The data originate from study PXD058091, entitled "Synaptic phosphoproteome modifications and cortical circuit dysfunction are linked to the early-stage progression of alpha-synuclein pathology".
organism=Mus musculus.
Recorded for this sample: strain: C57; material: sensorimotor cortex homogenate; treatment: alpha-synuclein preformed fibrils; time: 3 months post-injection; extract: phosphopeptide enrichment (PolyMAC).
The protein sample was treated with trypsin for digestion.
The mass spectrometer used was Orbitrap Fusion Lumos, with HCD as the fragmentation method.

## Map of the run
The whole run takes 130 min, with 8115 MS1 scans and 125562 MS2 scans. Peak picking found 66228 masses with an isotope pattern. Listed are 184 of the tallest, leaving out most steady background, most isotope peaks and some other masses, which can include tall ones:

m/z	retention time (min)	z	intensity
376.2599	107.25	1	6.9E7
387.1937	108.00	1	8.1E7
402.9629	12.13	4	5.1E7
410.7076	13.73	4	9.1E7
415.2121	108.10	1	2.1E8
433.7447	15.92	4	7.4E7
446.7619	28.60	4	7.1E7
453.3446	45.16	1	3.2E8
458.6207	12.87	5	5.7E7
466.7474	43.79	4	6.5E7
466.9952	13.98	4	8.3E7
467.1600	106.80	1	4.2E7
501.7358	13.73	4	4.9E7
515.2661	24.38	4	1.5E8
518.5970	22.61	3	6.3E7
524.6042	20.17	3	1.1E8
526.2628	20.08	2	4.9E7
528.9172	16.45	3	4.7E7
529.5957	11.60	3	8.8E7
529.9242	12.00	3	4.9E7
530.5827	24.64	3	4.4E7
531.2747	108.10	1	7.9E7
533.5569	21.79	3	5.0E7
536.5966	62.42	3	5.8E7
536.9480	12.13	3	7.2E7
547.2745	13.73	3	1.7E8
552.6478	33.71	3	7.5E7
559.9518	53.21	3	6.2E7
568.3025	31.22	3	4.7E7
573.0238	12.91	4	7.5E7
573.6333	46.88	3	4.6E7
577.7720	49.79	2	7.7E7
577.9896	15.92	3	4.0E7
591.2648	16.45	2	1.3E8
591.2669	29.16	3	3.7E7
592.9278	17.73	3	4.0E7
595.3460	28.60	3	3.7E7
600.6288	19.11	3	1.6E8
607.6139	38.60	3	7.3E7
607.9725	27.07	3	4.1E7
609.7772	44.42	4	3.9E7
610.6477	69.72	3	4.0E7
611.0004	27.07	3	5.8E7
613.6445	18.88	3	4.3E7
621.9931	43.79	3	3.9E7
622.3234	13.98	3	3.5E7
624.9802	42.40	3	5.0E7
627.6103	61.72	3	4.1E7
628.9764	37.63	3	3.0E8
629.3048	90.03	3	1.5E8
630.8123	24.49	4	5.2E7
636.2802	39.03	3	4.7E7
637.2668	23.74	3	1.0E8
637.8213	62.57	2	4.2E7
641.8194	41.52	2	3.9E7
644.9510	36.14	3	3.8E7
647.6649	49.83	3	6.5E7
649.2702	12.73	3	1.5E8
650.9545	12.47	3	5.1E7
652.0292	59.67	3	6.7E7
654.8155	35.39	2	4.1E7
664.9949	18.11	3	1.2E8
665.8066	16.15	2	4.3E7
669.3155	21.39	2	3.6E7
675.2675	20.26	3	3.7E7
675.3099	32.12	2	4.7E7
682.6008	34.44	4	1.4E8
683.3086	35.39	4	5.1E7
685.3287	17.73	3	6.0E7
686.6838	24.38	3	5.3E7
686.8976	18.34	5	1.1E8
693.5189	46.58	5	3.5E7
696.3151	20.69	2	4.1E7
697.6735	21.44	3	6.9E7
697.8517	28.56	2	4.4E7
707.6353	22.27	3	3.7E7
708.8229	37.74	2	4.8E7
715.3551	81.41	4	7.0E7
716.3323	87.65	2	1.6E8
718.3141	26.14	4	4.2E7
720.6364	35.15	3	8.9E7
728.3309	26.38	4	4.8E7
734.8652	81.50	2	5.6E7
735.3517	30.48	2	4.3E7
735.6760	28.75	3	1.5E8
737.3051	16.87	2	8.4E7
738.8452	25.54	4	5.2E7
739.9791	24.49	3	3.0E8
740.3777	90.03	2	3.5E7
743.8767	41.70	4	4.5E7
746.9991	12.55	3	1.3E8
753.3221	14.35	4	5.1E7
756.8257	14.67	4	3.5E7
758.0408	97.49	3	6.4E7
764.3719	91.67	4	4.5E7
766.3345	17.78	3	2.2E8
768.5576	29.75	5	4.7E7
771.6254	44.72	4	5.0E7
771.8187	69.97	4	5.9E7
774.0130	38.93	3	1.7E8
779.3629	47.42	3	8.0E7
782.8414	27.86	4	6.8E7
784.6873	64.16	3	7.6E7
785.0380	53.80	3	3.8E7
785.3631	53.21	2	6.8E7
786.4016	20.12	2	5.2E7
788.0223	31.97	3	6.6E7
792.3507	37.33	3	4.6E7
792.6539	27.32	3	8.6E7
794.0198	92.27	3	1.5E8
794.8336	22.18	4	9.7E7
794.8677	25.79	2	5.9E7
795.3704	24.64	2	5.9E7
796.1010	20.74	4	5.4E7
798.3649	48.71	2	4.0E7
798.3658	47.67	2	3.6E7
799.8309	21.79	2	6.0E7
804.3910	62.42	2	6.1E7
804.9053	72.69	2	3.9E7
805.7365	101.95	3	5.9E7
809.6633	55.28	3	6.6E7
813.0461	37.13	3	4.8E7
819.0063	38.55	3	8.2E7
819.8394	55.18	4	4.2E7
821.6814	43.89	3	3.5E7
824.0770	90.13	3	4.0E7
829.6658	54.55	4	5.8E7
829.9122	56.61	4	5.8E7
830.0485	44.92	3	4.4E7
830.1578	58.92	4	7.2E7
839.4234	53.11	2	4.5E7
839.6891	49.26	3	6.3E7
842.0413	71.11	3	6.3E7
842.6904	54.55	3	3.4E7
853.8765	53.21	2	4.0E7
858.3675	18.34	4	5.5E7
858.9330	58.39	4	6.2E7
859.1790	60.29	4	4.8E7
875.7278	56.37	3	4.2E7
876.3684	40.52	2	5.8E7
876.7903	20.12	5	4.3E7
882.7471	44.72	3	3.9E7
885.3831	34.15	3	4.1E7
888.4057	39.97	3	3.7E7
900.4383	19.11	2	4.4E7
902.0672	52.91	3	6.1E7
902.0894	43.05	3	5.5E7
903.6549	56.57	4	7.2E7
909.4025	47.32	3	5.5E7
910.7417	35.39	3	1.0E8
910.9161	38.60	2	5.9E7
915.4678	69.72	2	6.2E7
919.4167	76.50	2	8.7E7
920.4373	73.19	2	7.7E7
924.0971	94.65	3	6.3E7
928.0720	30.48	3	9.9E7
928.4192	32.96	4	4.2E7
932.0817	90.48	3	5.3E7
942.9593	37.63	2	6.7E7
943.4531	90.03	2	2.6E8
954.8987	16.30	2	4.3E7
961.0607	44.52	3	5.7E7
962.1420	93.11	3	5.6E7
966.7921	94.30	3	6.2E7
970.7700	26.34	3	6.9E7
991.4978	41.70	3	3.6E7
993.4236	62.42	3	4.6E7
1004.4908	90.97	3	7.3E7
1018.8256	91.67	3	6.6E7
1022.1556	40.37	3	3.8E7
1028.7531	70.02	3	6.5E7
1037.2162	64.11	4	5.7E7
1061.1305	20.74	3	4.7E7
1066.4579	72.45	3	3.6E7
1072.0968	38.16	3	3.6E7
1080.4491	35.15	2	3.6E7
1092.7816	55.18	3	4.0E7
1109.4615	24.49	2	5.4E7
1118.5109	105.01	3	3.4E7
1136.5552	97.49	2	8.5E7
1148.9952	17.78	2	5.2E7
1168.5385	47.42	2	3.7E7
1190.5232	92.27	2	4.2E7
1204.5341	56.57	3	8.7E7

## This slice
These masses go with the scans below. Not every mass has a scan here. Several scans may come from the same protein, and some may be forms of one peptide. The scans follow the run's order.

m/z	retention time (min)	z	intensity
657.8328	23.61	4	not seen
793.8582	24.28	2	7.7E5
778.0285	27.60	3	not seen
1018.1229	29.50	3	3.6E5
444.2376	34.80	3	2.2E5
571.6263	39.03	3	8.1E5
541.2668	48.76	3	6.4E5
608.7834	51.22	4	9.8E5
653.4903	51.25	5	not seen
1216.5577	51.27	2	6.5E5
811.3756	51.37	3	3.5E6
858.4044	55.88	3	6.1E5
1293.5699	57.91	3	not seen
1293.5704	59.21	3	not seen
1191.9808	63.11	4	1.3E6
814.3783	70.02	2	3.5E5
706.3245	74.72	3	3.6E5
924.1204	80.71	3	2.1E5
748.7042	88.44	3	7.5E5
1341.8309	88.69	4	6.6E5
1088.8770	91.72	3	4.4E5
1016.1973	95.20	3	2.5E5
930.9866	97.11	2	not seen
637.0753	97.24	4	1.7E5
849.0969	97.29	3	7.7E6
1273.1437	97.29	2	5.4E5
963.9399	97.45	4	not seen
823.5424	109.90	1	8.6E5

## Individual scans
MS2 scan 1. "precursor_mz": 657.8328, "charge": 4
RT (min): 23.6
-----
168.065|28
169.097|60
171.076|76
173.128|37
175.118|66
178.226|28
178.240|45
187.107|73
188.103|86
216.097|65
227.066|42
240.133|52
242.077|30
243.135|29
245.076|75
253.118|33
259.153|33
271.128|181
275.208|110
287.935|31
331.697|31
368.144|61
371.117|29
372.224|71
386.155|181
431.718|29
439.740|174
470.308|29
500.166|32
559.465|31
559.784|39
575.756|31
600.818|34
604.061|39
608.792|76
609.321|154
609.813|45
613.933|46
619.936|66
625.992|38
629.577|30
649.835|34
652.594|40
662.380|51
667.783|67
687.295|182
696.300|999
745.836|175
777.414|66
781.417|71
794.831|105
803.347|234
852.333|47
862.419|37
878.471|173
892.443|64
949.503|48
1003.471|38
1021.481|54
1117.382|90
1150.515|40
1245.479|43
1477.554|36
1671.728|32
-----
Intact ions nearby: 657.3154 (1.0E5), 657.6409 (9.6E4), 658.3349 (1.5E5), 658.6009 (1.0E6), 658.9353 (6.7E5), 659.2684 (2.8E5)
Peak annotations: y4 372.224, y9 781.417, y10 878.471, y10(2+) 439.740, y11 949.503, y25(4+) 604.061, b2 216.097, b12(2+) 600.818, y2-NH3 187.107, a2 188.103
Best hit: NTPAASTTQLKSS[Phospho]PSKAPPSGPAPAGK
Confidence: 0.40
Close rivals: NTPAASTTQLKSSPS[Phospho]KAPPSGPAPAGK (confidence 0.10)
From: Coiled-coil and C2 domain-containing protein 1A (Cc2d1a, Q8K1A6), if the peptide is right

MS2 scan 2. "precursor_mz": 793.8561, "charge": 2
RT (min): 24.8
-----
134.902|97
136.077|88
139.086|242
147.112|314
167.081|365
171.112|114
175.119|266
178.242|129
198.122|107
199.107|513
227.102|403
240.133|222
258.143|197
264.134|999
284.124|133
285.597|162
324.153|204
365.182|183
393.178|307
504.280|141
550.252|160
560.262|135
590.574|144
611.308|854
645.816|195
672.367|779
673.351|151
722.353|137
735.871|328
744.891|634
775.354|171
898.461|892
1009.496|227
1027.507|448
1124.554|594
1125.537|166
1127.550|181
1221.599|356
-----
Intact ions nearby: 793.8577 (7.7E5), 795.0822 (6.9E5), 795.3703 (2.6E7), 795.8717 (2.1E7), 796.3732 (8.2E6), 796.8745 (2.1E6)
Peak annotations: y1 147.112, y5 504.280, y7 672.367, y9 898.461, y10 1027.507, y11 1124.554, y12 1221.599, y12(2+) 611.308, b2 199.107, y2-NH3 258.143, y10-H2O 1009.496, y13-H3PO4(2+) 645.816, b4-H3PO4 365.182, a2 171.112, internal PE 227.102, internal PPE 324.153, internal PPEPE 550.252
Best hit: TPS[Phospho]PPEPEPAGTAQK
Confidence: 0.98
From: Breast carcinoma-amplified sequence 1 homolog (Bcas1, Q80YN3)

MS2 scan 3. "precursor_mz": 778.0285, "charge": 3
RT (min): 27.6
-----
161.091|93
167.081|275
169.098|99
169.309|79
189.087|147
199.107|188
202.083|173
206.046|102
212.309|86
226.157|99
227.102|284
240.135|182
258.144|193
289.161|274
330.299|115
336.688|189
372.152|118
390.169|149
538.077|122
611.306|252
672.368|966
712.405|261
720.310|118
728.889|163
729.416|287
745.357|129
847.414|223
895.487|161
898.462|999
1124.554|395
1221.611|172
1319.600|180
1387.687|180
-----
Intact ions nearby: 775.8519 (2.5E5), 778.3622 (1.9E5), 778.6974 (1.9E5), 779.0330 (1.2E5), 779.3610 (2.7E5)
Relative to scan 2, this peptide measures about 745.37 Da heavier. Shared peaks include that scan's y7, y9, y11, y12 and y12(2+).
Peak annotations: y7 672.368, y7(2+) 336.688, y9 898.462, y11 1124.554, y12 1221.611, y12(2+) 611.306, b2 189.087, b8 847.414, y2-NH3 258.144, y14-H3PO4 1387.687, b4-H2O 372.152, a2 161.091, internal PA 169.098, internal TP 199.107, internal SN 202.083, internal PE 227.102
Best hit: TSNSVEKTPS[Phospho]PPEPEPAGTAQK
Confidence: 0.85
From: Breast carcinoma-amplified sequence 1 homolog (Bcas1, Q80YN3)

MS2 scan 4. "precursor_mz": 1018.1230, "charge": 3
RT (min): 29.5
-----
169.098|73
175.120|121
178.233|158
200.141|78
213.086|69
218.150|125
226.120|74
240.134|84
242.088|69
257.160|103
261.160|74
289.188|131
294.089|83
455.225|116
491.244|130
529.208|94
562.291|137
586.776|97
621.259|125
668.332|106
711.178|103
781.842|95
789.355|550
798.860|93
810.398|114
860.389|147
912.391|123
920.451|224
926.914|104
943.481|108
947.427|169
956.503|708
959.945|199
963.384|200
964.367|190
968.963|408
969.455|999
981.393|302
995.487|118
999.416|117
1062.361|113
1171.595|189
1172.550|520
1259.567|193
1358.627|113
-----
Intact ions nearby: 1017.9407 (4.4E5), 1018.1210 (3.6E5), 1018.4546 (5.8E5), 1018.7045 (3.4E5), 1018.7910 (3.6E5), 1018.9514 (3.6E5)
Peak annotations: y2 261.160, y5 621.259, y7 789.355, y8 860.389, y9 947.427, y11 1172.550, y11(2+) 586.776, y12 1259.567, y13 1358.627, b2 257.160, b2-NH3 240.134, b4-H3PO4 455.225, b8-H2O 964.367, b9-H3PO4 999.416, b15-H3PO4(2+) 798.860, internal PAC[Carbamidomethyl]AE 529.208
Best hit: KQS[Phospho]EPNSMDKNAGQVVSPQSAPAC[Carbamidomethyl]AENK
Confidence: 0.55
Close rivals: KQSEPNS[Phospho]MDKNAGQVVSPQSAPAC[Carbamidomethyl]AENK (confidence 0.30)
From: Sodium-driven chloride bicarbonate exchanger (Slc4a10, Q5DTL9)

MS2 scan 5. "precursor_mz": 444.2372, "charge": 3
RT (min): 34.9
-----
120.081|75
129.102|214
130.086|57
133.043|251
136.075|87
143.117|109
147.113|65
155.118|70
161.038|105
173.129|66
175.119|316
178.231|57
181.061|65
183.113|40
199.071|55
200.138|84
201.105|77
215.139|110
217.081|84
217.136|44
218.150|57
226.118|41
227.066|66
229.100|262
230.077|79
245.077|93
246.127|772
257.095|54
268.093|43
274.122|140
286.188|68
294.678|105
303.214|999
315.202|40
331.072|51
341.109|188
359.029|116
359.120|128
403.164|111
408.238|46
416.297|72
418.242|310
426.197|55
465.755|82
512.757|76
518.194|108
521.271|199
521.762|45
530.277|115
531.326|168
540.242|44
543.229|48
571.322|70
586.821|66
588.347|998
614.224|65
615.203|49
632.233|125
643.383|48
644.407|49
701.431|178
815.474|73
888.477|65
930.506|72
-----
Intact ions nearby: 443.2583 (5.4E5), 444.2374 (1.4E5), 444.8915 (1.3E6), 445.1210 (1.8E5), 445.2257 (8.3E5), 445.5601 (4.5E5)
Peak annotations: y1 147.113, y2 303.214, y3 418.242, y4 531.326, y5 588.347, y5(2+) 294.678, y1-H2O 129.102, y1-NH3 130.086, y2-NH3 286.188, y5-NH3 571.322
Best hit: VPAS[Phospho]PLPGLDRK with an M+1 precursor
Confidence: 0.70
Close rivals: VPAS[Phospho]PPLGLDRK with an M+1 precursor (confidence 0.10)
From: Serine/threonine-protein kinase MARK2 (Mark2, Q05512), if the peptide is right

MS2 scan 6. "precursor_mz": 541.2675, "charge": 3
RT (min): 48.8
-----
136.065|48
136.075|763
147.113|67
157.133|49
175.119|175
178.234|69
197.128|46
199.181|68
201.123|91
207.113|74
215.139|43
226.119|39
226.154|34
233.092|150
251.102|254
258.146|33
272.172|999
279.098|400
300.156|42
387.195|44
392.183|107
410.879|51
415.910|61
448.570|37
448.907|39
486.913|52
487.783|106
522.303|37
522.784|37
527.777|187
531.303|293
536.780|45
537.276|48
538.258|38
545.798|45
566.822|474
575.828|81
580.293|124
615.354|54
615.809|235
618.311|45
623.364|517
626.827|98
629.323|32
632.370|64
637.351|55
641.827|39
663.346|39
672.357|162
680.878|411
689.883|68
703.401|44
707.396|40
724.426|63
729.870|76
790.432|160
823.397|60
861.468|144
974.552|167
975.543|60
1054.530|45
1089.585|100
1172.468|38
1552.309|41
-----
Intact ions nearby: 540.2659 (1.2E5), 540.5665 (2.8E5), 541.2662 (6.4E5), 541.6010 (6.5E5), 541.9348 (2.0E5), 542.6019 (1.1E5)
Peak annotations: y1 175.119, y2 272.172, y9(2+) 536.780, y10(2+) 580.293, y11(2+) 615.809, y11(3+) 410.879, y12(2+) 672.357, y12(3+) 448.570, y13(2+) 729.870, y13(3+) 486.913, b2 279.098, b3 392.183, y7-H3PO4 724.426, y9-H3PO4 974.552, y9-H2O 1054.530, y9-H3PO4(2+) 487.783, y9-H2O(2+) 527.777, y10-H3PO4(2+) 531.303, y11-H3PO4(2+) 566.822, y12-H3PO4(2+) 623.364, y12-H2O(2+) 663.346, y13-H3PO4(2+) 680.878, b12-H3PO4(2+) 626.827, a2 251.102, internal DLA 300.156, Imm-Y 136.075, y12(3+) isotope 448.907
Best hit: YDLASHLGIRGS[Phospho]PR
Confidence: 0.99
From: Microtubule cross-linking factor 3 (Mtcl3, Q6NZL0)

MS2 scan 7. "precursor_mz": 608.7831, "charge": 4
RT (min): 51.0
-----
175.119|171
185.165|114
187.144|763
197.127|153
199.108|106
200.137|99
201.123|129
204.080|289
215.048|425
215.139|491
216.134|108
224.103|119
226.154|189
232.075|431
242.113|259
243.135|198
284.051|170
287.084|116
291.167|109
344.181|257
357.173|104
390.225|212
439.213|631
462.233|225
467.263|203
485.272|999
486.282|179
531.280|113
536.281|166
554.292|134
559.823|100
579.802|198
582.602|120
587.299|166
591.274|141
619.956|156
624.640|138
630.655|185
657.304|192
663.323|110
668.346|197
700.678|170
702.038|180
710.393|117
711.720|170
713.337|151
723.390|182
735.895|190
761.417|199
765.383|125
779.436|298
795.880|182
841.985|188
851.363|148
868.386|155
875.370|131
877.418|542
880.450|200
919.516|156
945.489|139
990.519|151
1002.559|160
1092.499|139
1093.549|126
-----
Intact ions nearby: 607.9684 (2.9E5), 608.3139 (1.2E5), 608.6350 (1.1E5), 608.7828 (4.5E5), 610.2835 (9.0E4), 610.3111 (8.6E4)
Peak annotations: y3 291.167, y5 485.272, y8 877.418, y8(2+) 439.213, y9 990.519, y10(2+) 531.280, y11(2+) 579.802, y17(3+) 619.956, y19(3+) 700.678, b2 232.075, y2-H2O 216.134, y5-H2O 467.263, y6-H3PO4 554.292, y8-H3PO4 779.436, y8-H3PO4(2+) 390.225, y17-H3PO4(2+) 880.450, y20-NH3(2+) 1092.499, a2 204.080, internal PGS-H2O 224.103, internal PGS 242.113, internal TLE 344.181
Best hit: AC[Carbamidomethyl]TLELGPHQS[Phospho]PALPKS[Phospho]PPGSK
Confidence: 0.85
From: FERM, ARHGEF and pleckstrin domain-containing protein 1 (Farp1, F8VPU2)

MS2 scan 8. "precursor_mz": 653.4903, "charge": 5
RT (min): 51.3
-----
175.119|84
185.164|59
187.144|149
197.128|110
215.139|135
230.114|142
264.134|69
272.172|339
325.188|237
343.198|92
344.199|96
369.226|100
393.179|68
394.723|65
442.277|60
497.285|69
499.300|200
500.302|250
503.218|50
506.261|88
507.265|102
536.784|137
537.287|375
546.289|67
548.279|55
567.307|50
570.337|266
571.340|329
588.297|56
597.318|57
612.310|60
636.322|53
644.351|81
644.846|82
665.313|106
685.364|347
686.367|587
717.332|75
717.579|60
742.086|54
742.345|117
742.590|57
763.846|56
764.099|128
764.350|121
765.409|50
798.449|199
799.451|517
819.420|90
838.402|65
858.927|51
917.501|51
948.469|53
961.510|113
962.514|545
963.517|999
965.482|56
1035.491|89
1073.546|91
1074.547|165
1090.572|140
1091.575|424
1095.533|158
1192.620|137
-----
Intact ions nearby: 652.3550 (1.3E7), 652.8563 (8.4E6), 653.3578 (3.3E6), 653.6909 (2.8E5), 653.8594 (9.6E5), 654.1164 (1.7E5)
Peak annotations: y1 175.119, y5(2+) 344.199, y6(2+) 394.723, y9(2+) 537.287
Best hit: IS[Phospho]TASGDGRHYC[Carbamidomethyl]YPHFTC[Carbamidomethyl]AVDTENIRR
Confidence: 0.20
Close rivals: ISTASGDGRHYC[Carbamidomethyl]Y[Phospho]PHFTC[Carbamidomethyl]AVDTENIRR (confidence 0.10); ISTASGDGRHY[Phospho]C[Carbamidomethyl]YPHFTC[Carbamidomethyl]AVDTENIRR (confidence 0.10); ISTAS[Phospho]GDGRHYC[Carbamidomethyl]YPHFTC[Carbamidomethyl]AVDTENIRR (confidence 0.10)
From: Guanine nucleotide-binding protein G(s) subunit alpha isoforms XLas (Gnas, Q6R0H7), if the peptide is right
Likely interfering peptide: ITQYLDAGGIPR (2+, m/z 652.35): b2 215.139, y2 272.172, b3 343.198, y4 442.277, y5 499.300, b4 506.261, y6 570.337, y7 685.364, y8 798.449, y9 961.510

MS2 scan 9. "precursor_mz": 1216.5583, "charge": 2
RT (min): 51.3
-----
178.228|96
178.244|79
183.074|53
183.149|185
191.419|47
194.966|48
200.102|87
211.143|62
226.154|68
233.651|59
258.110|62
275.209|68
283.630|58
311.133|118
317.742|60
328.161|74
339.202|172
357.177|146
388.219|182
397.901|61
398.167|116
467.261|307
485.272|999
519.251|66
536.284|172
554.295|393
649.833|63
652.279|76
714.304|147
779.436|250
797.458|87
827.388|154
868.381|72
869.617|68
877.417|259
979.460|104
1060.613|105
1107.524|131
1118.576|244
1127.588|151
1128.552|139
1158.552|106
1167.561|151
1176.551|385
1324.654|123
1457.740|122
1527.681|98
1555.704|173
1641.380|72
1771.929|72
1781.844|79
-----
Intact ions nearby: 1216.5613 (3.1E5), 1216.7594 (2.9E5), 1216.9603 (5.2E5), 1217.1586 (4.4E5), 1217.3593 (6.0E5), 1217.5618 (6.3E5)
Peak annotations: y4 388.219, y5 485.272, y6 652.279, y8 877.417, b9 979.460, b10 1107.524, b14 1555.704, y5-H2O 467.261, y6-H3PO4 554.295, y8-H3PO4 779.436, y11-H3PO4 1060.613, b11-H3PO4 1176.551, prec-H3PO4(2+) 1167.561, internal LP-CO 183.149, internal LP 211.143, internal PK 226.154
Best hit: AC[Carbamidomethyl]TLELGPHQS[Phospho]PALPKS[Phospho]PPGSK
Confidence: 0.90
From: FERM, ARHGEF and pleckstrin domain-containing protein 1 (Farp1, F8VPU2)

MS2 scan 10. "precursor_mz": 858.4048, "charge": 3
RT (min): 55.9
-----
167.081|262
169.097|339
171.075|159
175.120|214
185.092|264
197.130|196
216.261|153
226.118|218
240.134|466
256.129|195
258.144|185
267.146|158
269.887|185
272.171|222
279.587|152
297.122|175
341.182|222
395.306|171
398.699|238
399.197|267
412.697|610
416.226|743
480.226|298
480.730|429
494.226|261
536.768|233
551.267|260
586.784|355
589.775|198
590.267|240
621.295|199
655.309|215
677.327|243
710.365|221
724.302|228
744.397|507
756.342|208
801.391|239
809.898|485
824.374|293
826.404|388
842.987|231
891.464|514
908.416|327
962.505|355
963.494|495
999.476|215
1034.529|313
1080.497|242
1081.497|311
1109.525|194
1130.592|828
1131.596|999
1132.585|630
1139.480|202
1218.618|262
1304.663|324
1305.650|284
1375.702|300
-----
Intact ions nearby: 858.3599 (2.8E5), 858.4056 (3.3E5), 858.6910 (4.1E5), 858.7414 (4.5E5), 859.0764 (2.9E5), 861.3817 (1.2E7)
Peak annotations: y1 175.120, y4 416.226, y7 744.397, y8 891.464, y9 962.505, y11 1130.592, y13 1304.663, y14 1375.702, b3 256.129, y4-NH3 399.197, b6-H3PO4 590.267, b8-H3PO4 824.374, b8-H3PO4(2+) 412.697, b9-H3PO4(2+) 494.226, internal PAA 240.134, y11 isotope 1131.596
Best hit: ASPQHS[Phospho]PHYLASSPAAFNTLPSGR
Confidence: 0.75
Close rivals: AS[Phospho]PQHSPHYLASSPAAFNTLPSGR (confidence 0.20)
From: Nuclear pore membrane glycoprotein 210 (Nup210, Q9QY81)

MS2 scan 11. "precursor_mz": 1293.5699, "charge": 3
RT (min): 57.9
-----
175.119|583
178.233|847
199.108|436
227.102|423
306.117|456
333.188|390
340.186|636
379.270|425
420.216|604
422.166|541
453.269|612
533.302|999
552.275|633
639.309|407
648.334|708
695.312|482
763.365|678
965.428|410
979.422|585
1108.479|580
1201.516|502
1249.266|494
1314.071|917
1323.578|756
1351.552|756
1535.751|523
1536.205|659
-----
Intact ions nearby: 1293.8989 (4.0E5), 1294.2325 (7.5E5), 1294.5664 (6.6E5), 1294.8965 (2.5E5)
Peak annotations: y1 175.119, y3 333.188, y4 420.216, y5 533.302, y6 648.334, y7 763.365, y9 979.422, y10 1108.479, y12 1351.552, y25-H3PO4(2+) 1314.071, internal PT 199.108, internal PE 227.102, internal PEL 340.186, internal PELL 453.269, internal PPDNK 552.275
Best hit: SNGPTPELLASSPPDNKS[Phospho]PDEATAADQESEDDLSASR
Confidence: 0.60
Close rivals: SNGPTPELLASSPPDNKSPDEAT[Phospho]AADQESEDDLSASR (confidence 0.15); SNGPTPELLASS[Phospho]PPDNKSPDEATAADQESEDDLSASR (confidence 0.05)
From: FERM, ARHGEF and pleckstrin domain-containing protein 1 (Farp1, F8VPU2), if the peptide is right

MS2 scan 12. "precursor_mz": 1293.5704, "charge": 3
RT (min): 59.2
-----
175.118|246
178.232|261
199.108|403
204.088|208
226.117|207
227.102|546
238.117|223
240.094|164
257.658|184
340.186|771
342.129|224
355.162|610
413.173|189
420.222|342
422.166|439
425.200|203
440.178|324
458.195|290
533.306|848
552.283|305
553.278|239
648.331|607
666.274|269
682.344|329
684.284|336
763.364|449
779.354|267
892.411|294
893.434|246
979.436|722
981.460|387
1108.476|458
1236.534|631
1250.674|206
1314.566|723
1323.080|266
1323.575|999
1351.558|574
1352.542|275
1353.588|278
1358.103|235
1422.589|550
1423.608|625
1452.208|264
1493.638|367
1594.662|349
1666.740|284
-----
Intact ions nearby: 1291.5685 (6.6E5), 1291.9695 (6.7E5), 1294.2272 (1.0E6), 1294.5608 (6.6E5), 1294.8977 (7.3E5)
Peak annotations: y1 175.118, y4 420.222, y5 533.306, y6 648.331, y7 763.364, y8 892.411, y9 979.436, y10 1108.476, y11 1236.534, y12 1351.558, y13 1422.589, y14 1493.638, y15 1594.662, y25(2+) 1323.080, b5-NH3 440.178, b7-NH3 666.274, b8-NH3 779.354, b13-NH3 1314.566, internal PT 199.108, internal PE 227.102, internal PEL 340.186, internal PDE 342.129, internal PTPE 425.200, internal PPDNK 552.283
Best hit: SNGPTPELLASS[Phospho]PPDNKSPDEATAADQESEDDLSASR
Confidence: 0.65
Close rivals: SNGPTPELLAS[Phospho]SPPDNKSPDEATAADQESEDDLSASR (confidence 0.20)
From: FERM, ARHGEF and pleckstrin domain-containing protein 1 (Farp1, F8VPU2)

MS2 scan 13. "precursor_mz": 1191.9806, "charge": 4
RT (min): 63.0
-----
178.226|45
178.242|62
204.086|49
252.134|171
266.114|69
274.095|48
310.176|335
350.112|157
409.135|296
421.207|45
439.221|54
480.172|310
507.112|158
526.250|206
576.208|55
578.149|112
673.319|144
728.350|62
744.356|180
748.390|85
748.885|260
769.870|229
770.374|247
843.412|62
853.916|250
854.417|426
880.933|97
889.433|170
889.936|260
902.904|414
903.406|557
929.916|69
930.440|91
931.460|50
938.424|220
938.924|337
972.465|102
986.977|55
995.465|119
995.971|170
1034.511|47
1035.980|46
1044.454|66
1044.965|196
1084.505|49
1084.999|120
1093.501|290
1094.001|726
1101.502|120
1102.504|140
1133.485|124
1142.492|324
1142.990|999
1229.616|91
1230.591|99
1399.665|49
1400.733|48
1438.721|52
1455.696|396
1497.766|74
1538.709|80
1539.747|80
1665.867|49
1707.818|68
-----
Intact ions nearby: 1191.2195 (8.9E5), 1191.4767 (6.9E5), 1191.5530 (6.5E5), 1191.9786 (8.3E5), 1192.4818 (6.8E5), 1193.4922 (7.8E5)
Peak annotations: no assignments
Best hit: not identified

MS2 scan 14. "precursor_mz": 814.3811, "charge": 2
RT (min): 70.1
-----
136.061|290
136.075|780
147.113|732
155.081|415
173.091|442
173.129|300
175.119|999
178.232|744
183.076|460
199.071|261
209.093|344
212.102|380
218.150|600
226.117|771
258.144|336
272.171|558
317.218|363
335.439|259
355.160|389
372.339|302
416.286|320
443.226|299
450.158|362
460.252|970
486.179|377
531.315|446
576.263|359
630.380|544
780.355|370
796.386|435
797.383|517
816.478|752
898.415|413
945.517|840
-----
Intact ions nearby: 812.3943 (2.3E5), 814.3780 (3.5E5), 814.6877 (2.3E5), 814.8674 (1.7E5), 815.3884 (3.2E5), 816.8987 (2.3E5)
Peak annotations: y1 147.113, y2 218.150, y3 317.218, y4 416.286, y5 531.315, y6 630.380, y8 816.478, y9 945.517, b2-H2O 183.076, b5-H3PO4 486.179, a2 173.091
Best hit: EADT[Phospho]SVESVVDVVAK
Confidence: 0.60
Close rivals: EADTS[Phospho]VESVVDVVAK (confidence 0.40)
From: Transmembrane protein 200C (Tmem200c, J3QK46)

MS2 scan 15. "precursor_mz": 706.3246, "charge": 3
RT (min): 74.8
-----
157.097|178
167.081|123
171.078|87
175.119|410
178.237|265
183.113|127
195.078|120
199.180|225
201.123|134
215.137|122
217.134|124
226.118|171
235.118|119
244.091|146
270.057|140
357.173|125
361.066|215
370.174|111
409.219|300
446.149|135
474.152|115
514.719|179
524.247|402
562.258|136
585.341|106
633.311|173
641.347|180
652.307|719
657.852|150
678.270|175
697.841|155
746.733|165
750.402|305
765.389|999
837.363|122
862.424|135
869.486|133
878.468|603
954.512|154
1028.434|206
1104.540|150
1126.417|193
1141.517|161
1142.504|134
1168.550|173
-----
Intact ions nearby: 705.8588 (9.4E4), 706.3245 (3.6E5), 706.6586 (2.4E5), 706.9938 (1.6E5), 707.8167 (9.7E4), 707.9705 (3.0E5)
Peak annotations: y1 175.119, y3 409.219, y4 524.247, y5 652.307, y6 765.389, y7 878.468, b10 1126.417, b10-H3PO4 1028.434, b10-H3PO4(2+) 514.719, b11-H3PO4 1141.517, internal QD 244.091
Best hit: GGSKQQS[Phospho]EEDLLLQDFSR
Confidence: 0.55
Close rivals: GGS[Phospho]KQQSEEDLLLQDFSR (confidence 0.35)
From: Translocon-associated protein subunit gamma (Ssr3, Q9DCF9)

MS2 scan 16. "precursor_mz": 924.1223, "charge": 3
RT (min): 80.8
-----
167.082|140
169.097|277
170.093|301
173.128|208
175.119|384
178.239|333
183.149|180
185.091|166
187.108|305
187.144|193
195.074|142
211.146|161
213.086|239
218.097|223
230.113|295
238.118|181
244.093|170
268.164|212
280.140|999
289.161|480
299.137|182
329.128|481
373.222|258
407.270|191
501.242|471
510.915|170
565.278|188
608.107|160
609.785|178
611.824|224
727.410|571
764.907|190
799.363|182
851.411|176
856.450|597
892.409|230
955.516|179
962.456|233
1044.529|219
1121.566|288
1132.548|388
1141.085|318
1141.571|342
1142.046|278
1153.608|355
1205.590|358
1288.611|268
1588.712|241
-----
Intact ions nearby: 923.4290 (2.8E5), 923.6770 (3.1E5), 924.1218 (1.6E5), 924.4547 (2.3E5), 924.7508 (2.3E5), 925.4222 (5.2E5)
Peak annotations: y1 175.119, y2 289.161, y4 501.242, y9 1044.529, y11 1288.611, y13 1588.712, y14(2+) 851.411, y21(2+) 1205.590, b2 187.108, b2-H2O 169.097, internal PAV 268.164
Best hit: VSSSPAPAVSWLYHN[Deamidated]EEVTTIPDNR
Confidence: 0.85
From: Neural cell adhesion molecule 2 (Ncam2, O35136)

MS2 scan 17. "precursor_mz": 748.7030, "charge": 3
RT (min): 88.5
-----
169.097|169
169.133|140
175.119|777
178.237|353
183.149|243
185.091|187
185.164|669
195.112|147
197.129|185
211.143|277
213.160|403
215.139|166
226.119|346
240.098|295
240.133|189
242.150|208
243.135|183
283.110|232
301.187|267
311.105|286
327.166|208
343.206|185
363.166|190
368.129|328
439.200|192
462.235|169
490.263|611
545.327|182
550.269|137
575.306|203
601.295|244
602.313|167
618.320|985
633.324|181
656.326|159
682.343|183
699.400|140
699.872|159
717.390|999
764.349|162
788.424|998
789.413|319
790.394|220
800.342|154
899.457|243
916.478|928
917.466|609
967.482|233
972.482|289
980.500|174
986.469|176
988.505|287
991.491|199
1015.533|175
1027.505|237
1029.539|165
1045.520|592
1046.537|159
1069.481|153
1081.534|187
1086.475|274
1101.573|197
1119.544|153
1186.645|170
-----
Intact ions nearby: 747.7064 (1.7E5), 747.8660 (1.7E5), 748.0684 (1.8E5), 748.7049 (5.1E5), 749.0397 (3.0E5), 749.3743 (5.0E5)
Peak annotations: y1 175.119, y4 490.263, y5 618.320, y6 717.390, y7 788.424, y8 916.478, y9 1045.520, b2 213.160, b9 1086.475, b13(2+) 764.349, y5-NH3 601.295, y8-NH3 899.457, y9-H2O 1027.505, y17-H3PO4(2+) 967.482, b6-H2O(2+) 343.206, b9-H3PO4 988.505, b10-H3PO4 1101.573, a2 185.164, internal LT-H2O 197.129, internal LT 215.139, internal EI 243.135, internal TNF 363.166
Best hit: VLTNFKS[Phospho]SEIEQAVQSLDR
Confidence: 0.45
Close rivals: VLTNFKSS[Phospho]EIEQAVQSLDR (confidence 0.30); VLT[Phospho]NFKSSEIEQAVQSLDR (confidence 0.25)
From: Actin-related protein 2/3 complex subunit 5-like protein (Arpc5l, Q9D898)

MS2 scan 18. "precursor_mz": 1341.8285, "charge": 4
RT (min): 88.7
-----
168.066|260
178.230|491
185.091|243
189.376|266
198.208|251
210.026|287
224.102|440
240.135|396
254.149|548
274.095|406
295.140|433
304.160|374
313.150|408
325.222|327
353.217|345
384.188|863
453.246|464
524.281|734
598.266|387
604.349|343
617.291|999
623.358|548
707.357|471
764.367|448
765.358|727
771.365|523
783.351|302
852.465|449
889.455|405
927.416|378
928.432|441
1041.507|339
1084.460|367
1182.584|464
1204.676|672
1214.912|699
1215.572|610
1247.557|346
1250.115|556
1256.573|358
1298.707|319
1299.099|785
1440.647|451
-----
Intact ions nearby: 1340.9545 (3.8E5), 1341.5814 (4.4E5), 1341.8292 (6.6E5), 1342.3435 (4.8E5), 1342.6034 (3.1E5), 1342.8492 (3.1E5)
Peak annotations: no assignments
Best hit: no peptide assigned

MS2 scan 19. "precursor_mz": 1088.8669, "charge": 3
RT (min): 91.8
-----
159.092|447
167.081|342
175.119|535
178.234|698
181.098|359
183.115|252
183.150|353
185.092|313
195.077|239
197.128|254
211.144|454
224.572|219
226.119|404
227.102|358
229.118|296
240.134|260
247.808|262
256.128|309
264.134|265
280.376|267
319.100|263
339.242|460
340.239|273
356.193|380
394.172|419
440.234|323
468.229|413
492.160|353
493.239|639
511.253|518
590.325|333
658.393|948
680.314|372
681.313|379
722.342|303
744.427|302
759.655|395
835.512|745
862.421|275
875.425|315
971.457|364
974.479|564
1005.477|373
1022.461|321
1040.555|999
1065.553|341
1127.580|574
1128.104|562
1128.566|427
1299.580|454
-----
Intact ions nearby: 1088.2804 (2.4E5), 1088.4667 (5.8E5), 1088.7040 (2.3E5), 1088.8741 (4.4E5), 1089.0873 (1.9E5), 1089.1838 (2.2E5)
Peak annotations: no assignments
Best hit: no confident match

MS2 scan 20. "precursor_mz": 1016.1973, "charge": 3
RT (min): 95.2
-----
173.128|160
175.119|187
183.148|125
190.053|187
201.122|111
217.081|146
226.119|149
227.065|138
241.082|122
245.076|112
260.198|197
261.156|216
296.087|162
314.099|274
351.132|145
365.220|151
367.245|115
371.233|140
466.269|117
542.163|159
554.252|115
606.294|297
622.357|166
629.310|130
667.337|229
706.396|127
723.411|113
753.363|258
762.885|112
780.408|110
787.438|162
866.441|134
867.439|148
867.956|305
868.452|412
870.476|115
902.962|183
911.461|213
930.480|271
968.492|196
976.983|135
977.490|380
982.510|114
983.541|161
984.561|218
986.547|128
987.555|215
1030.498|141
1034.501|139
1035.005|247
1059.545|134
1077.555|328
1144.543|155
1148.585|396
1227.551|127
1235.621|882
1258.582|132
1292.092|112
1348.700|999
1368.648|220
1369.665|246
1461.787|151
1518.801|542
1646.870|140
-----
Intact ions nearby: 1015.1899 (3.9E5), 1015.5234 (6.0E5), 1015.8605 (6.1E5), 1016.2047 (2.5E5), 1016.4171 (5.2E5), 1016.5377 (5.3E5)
Peak annotations: y1 175.119, y5 629.310, y8 930.480, y9 1077.555, y10 1148.585, y11 1235.621, y12 1348.700, y13 1461.787, y14 1518.801, y15 1646.870, y9-H2O 1059.545, b19-NH3(2+) 976.983
Best hit: M[Oxidation]NLLAENGRLGNTQGIISAFSTIMSVHR
Confidence: 0.90
From: ATP synthase peripheral stalk subunit OSCP, mitochondrial (Atp5po, Q9DB20)

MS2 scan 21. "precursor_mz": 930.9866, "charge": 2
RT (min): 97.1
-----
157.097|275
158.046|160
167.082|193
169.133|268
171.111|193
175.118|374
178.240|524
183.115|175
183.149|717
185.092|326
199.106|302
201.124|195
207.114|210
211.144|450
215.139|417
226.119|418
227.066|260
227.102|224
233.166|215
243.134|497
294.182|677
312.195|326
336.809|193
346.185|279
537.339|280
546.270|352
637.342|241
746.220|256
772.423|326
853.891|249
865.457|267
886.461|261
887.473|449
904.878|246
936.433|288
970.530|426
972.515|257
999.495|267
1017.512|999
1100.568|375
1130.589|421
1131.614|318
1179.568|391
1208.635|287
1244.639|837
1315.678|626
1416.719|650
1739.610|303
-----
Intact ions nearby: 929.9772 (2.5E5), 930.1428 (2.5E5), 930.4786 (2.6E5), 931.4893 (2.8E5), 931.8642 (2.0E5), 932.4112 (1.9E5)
Peak annotations: y1 175.118, y3 346.185, y5 546.270, y7 772.423, y8 886.461, y9 1017.512, y10 1130.589, y11 1244.639, y12 1315.678, y13 1416.719, y9-H2O 999.495, a2 207.114
Best hit: FSPLTANLMNLLAENGR
Confidence: 0.99
From: ATP synthase peripheral stalk subunit OSCP, mitochondrial (Atp5po, Q9DB20)

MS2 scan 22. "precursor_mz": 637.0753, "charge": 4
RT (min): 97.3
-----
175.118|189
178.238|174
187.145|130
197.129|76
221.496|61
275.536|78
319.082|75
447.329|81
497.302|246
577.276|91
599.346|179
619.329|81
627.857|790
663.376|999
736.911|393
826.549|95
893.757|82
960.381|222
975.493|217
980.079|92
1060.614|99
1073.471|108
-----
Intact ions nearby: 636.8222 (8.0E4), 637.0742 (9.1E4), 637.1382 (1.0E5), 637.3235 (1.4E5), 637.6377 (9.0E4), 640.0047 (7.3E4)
Peak annotations: y1 175.118, y9(2+) 497.302, y11(2+) 599.346, y12(2+) 627.857, y13(2+) 663.376, y14(2+) 736.911, b10 960.381, b11 1073.471, b7-H3PO4 577.276, b11-H3PO4 975.493, internal PV 197.129
Best hit: GGNT[Phospho]PPALGDLFAGGFPVLRPAGQR
Confidence: 0.90
From: WAS/WASL-interacting protein family member 3 (Wipf3, P0C7L0)

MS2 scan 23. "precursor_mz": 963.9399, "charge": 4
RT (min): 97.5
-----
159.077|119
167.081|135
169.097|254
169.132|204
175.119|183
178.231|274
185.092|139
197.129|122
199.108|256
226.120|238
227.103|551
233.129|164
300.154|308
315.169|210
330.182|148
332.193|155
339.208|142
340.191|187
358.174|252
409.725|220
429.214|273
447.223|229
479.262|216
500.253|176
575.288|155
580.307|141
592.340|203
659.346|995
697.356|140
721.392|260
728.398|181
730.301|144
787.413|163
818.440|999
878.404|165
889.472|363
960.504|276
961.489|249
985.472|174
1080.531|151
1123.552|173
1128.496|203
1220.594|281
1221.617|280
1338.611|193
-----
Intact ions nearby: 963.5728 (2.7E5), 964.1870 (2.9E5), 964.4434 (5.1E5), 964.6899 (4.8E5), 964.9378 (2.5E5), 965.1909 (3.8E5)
Peak annotations: y3 332.193, y4 479.262, y5 592.340, y6 721.392, y7 818.440, y7(2+) 409.725, y8 889.472, y9 960.504, y12(2+) 659.346, b3 300.154, b4 447.223, b10 1128.496, y3-NH3 315.169, b4-H2O 429.214, internal AP 169.097, internal PE-CO 199.108, internal PE 227.103, internal PPY 358.174, internal PPYAA 500.253
Best hit: IADFGFSNEFTFGNKLDTFC[Carbamidomethyl]GS[Phospho]PPYAAPELFQGK
Confidence: 0.50
Close rivals: IADFGFS[Phospho]NEFTFGNKLDTFC[Carbamidomethyl]GSPPYAAPELFQGK (confidence 0.15); IADFGFSNEFTFGNKLDT[Phospho]FC[Carbamidomethyl]GSPPYAAPELFQGK (confidence 0.10); IADFGFSNEFT[Phospho]FGNKLDTFC[Carbamidomethyl]GSPPYAAPELFQGK (confidence 0.10)
From: Serine/threonine-protein kinase MARK2 (Mark2, Q05512)

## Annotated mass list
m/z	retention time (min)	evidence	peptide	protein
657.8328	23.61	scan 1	NTPAASTTQLKSS[Phospho]PSKAPPSGPAPAGK (only a guess)	Cc2d1a, if the peptide is right
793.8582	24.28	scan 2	TPS[Phospho]PPEPEPAGTAQK	Bcas1
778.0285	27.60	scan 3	TSNSVEKTPS[Phospho]PPEPEPAGTAQK	Bcas1
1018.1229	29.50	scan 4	KQS[Phospho]EPNSMDKNAGQVVSPQSAPAC[Carbamidomethyl]AENK (site uncertain)	Slc4a10
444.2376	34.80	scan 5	VPAS[Phospho]PLPGLDRK with an M+1 precursor (uncertain)	Mark2, if the peptide is right
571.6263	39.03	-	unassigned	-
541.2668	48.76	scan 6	YDLASHLGIRGS[Phospho]PR	Mtcl3
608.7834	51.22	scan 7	AC[Carbamidomethyl]TLELGPHQS[Phospho]PALPKS[Phospho]PPGSK	Farp1
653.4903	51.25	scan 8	IS[Phospho]TASGDGRHYC[Carbamidomethyl]YPHFTC[Carbamidomethyl]AVDTENIRR (only a guess)	Gnas, if the peptide is right
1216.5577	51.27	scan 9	AC[Carbamidomethyl]TLELGPHQS[Phospho]PALPKS[Phospho]PPGSK	Farp1
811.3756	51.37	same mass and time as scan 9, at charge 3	AC[Carbamidomethyl]TLELGPHQS[Phospho]PALPKS[Phospho]PPGSK	Farp1
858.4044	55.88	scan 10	ASPQHS[Phospho]PHYLASSPAAFNTLPSGR (site uncertain)	Nup210
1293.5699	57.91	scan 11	SNGPTPELLASSPPDNKS[Phospho]PDEATAADQESEDDLSASR (uncertain)	Farp1, if the peptide is right
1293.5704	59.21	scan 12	SNGPTPELLASS[Phospho]PPDNKSPDEATAADQESEDDLSASR (site uncertain)	Farp1
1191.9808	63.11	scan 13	unassigned	-
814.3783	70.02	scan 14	EADT[Phospho]SVESVVDVVAK (site uncertain)	Tmem200c
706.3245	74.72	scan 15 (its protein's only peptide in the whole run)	GGSKQQS[Phospho]EEDLLLQDFSR (site uncertain)	Ssr3 (rests on one peptide)
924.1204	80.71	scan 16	VSSSPAPAVSWLYHN[Deamidated]EEVTTIPDNR	Ncam2
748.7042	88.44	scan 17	VLTNFKS[Phospho]SEIEQAVQSLDR (site uncertain)	Arpc5l
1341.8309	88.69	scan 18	unassigned	-
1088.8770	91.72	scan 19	unassigned	-
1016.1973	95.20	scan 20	M[Oxidation]NLLAENGRLGNTQGIISAFSTIMSVHR	Atp5po
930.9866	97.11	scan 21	FSPLTANLMNLLAENGR	Atp5po
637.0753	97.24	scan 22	GGNT[Phospho]PPALGDLFAGGFPVLRPAGQR	Wipf3
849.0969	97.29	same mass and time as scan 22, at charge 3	GGNT[Phospho]PPALGDLFAGGFPVLRPAGQR	Wipf3
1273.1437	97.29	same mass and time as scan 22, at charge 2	GGNT[Phospho]PPALGDLFAGGFPVLRPAGQR	Wipf3
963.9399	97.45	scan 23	IADFGFSNEFTFGNKLDTFC[Carbamidomethyl]GS[Phospho]PPYAAPELFQGK (site uncertain)	Mark2
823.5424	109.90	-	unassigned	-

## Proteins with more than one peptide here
- Scans 2 and 3: 2 peptides of Breast carcinoma-amplified sequence 1 homolog (Bcas1, Q80YN3). These scans cover residues 516-537 of its 633 residues.
- Scans 7, 9 and 12: 2 peptides of FERM, ARHGEF and pleckstrin domain-containing protein 1 (Farp1, F8VPU2). These scans cover residues 417-438 and 864-900 of its 1048 residues. Scan 11 may belong here too.
- Scans 20 and 21: 2 peptides of ATP synthase peripheral stalk subunit OSCP, mitochondrial (Atp5po, Q9DB20). These scans cover residues 101-136 of its 213 residues.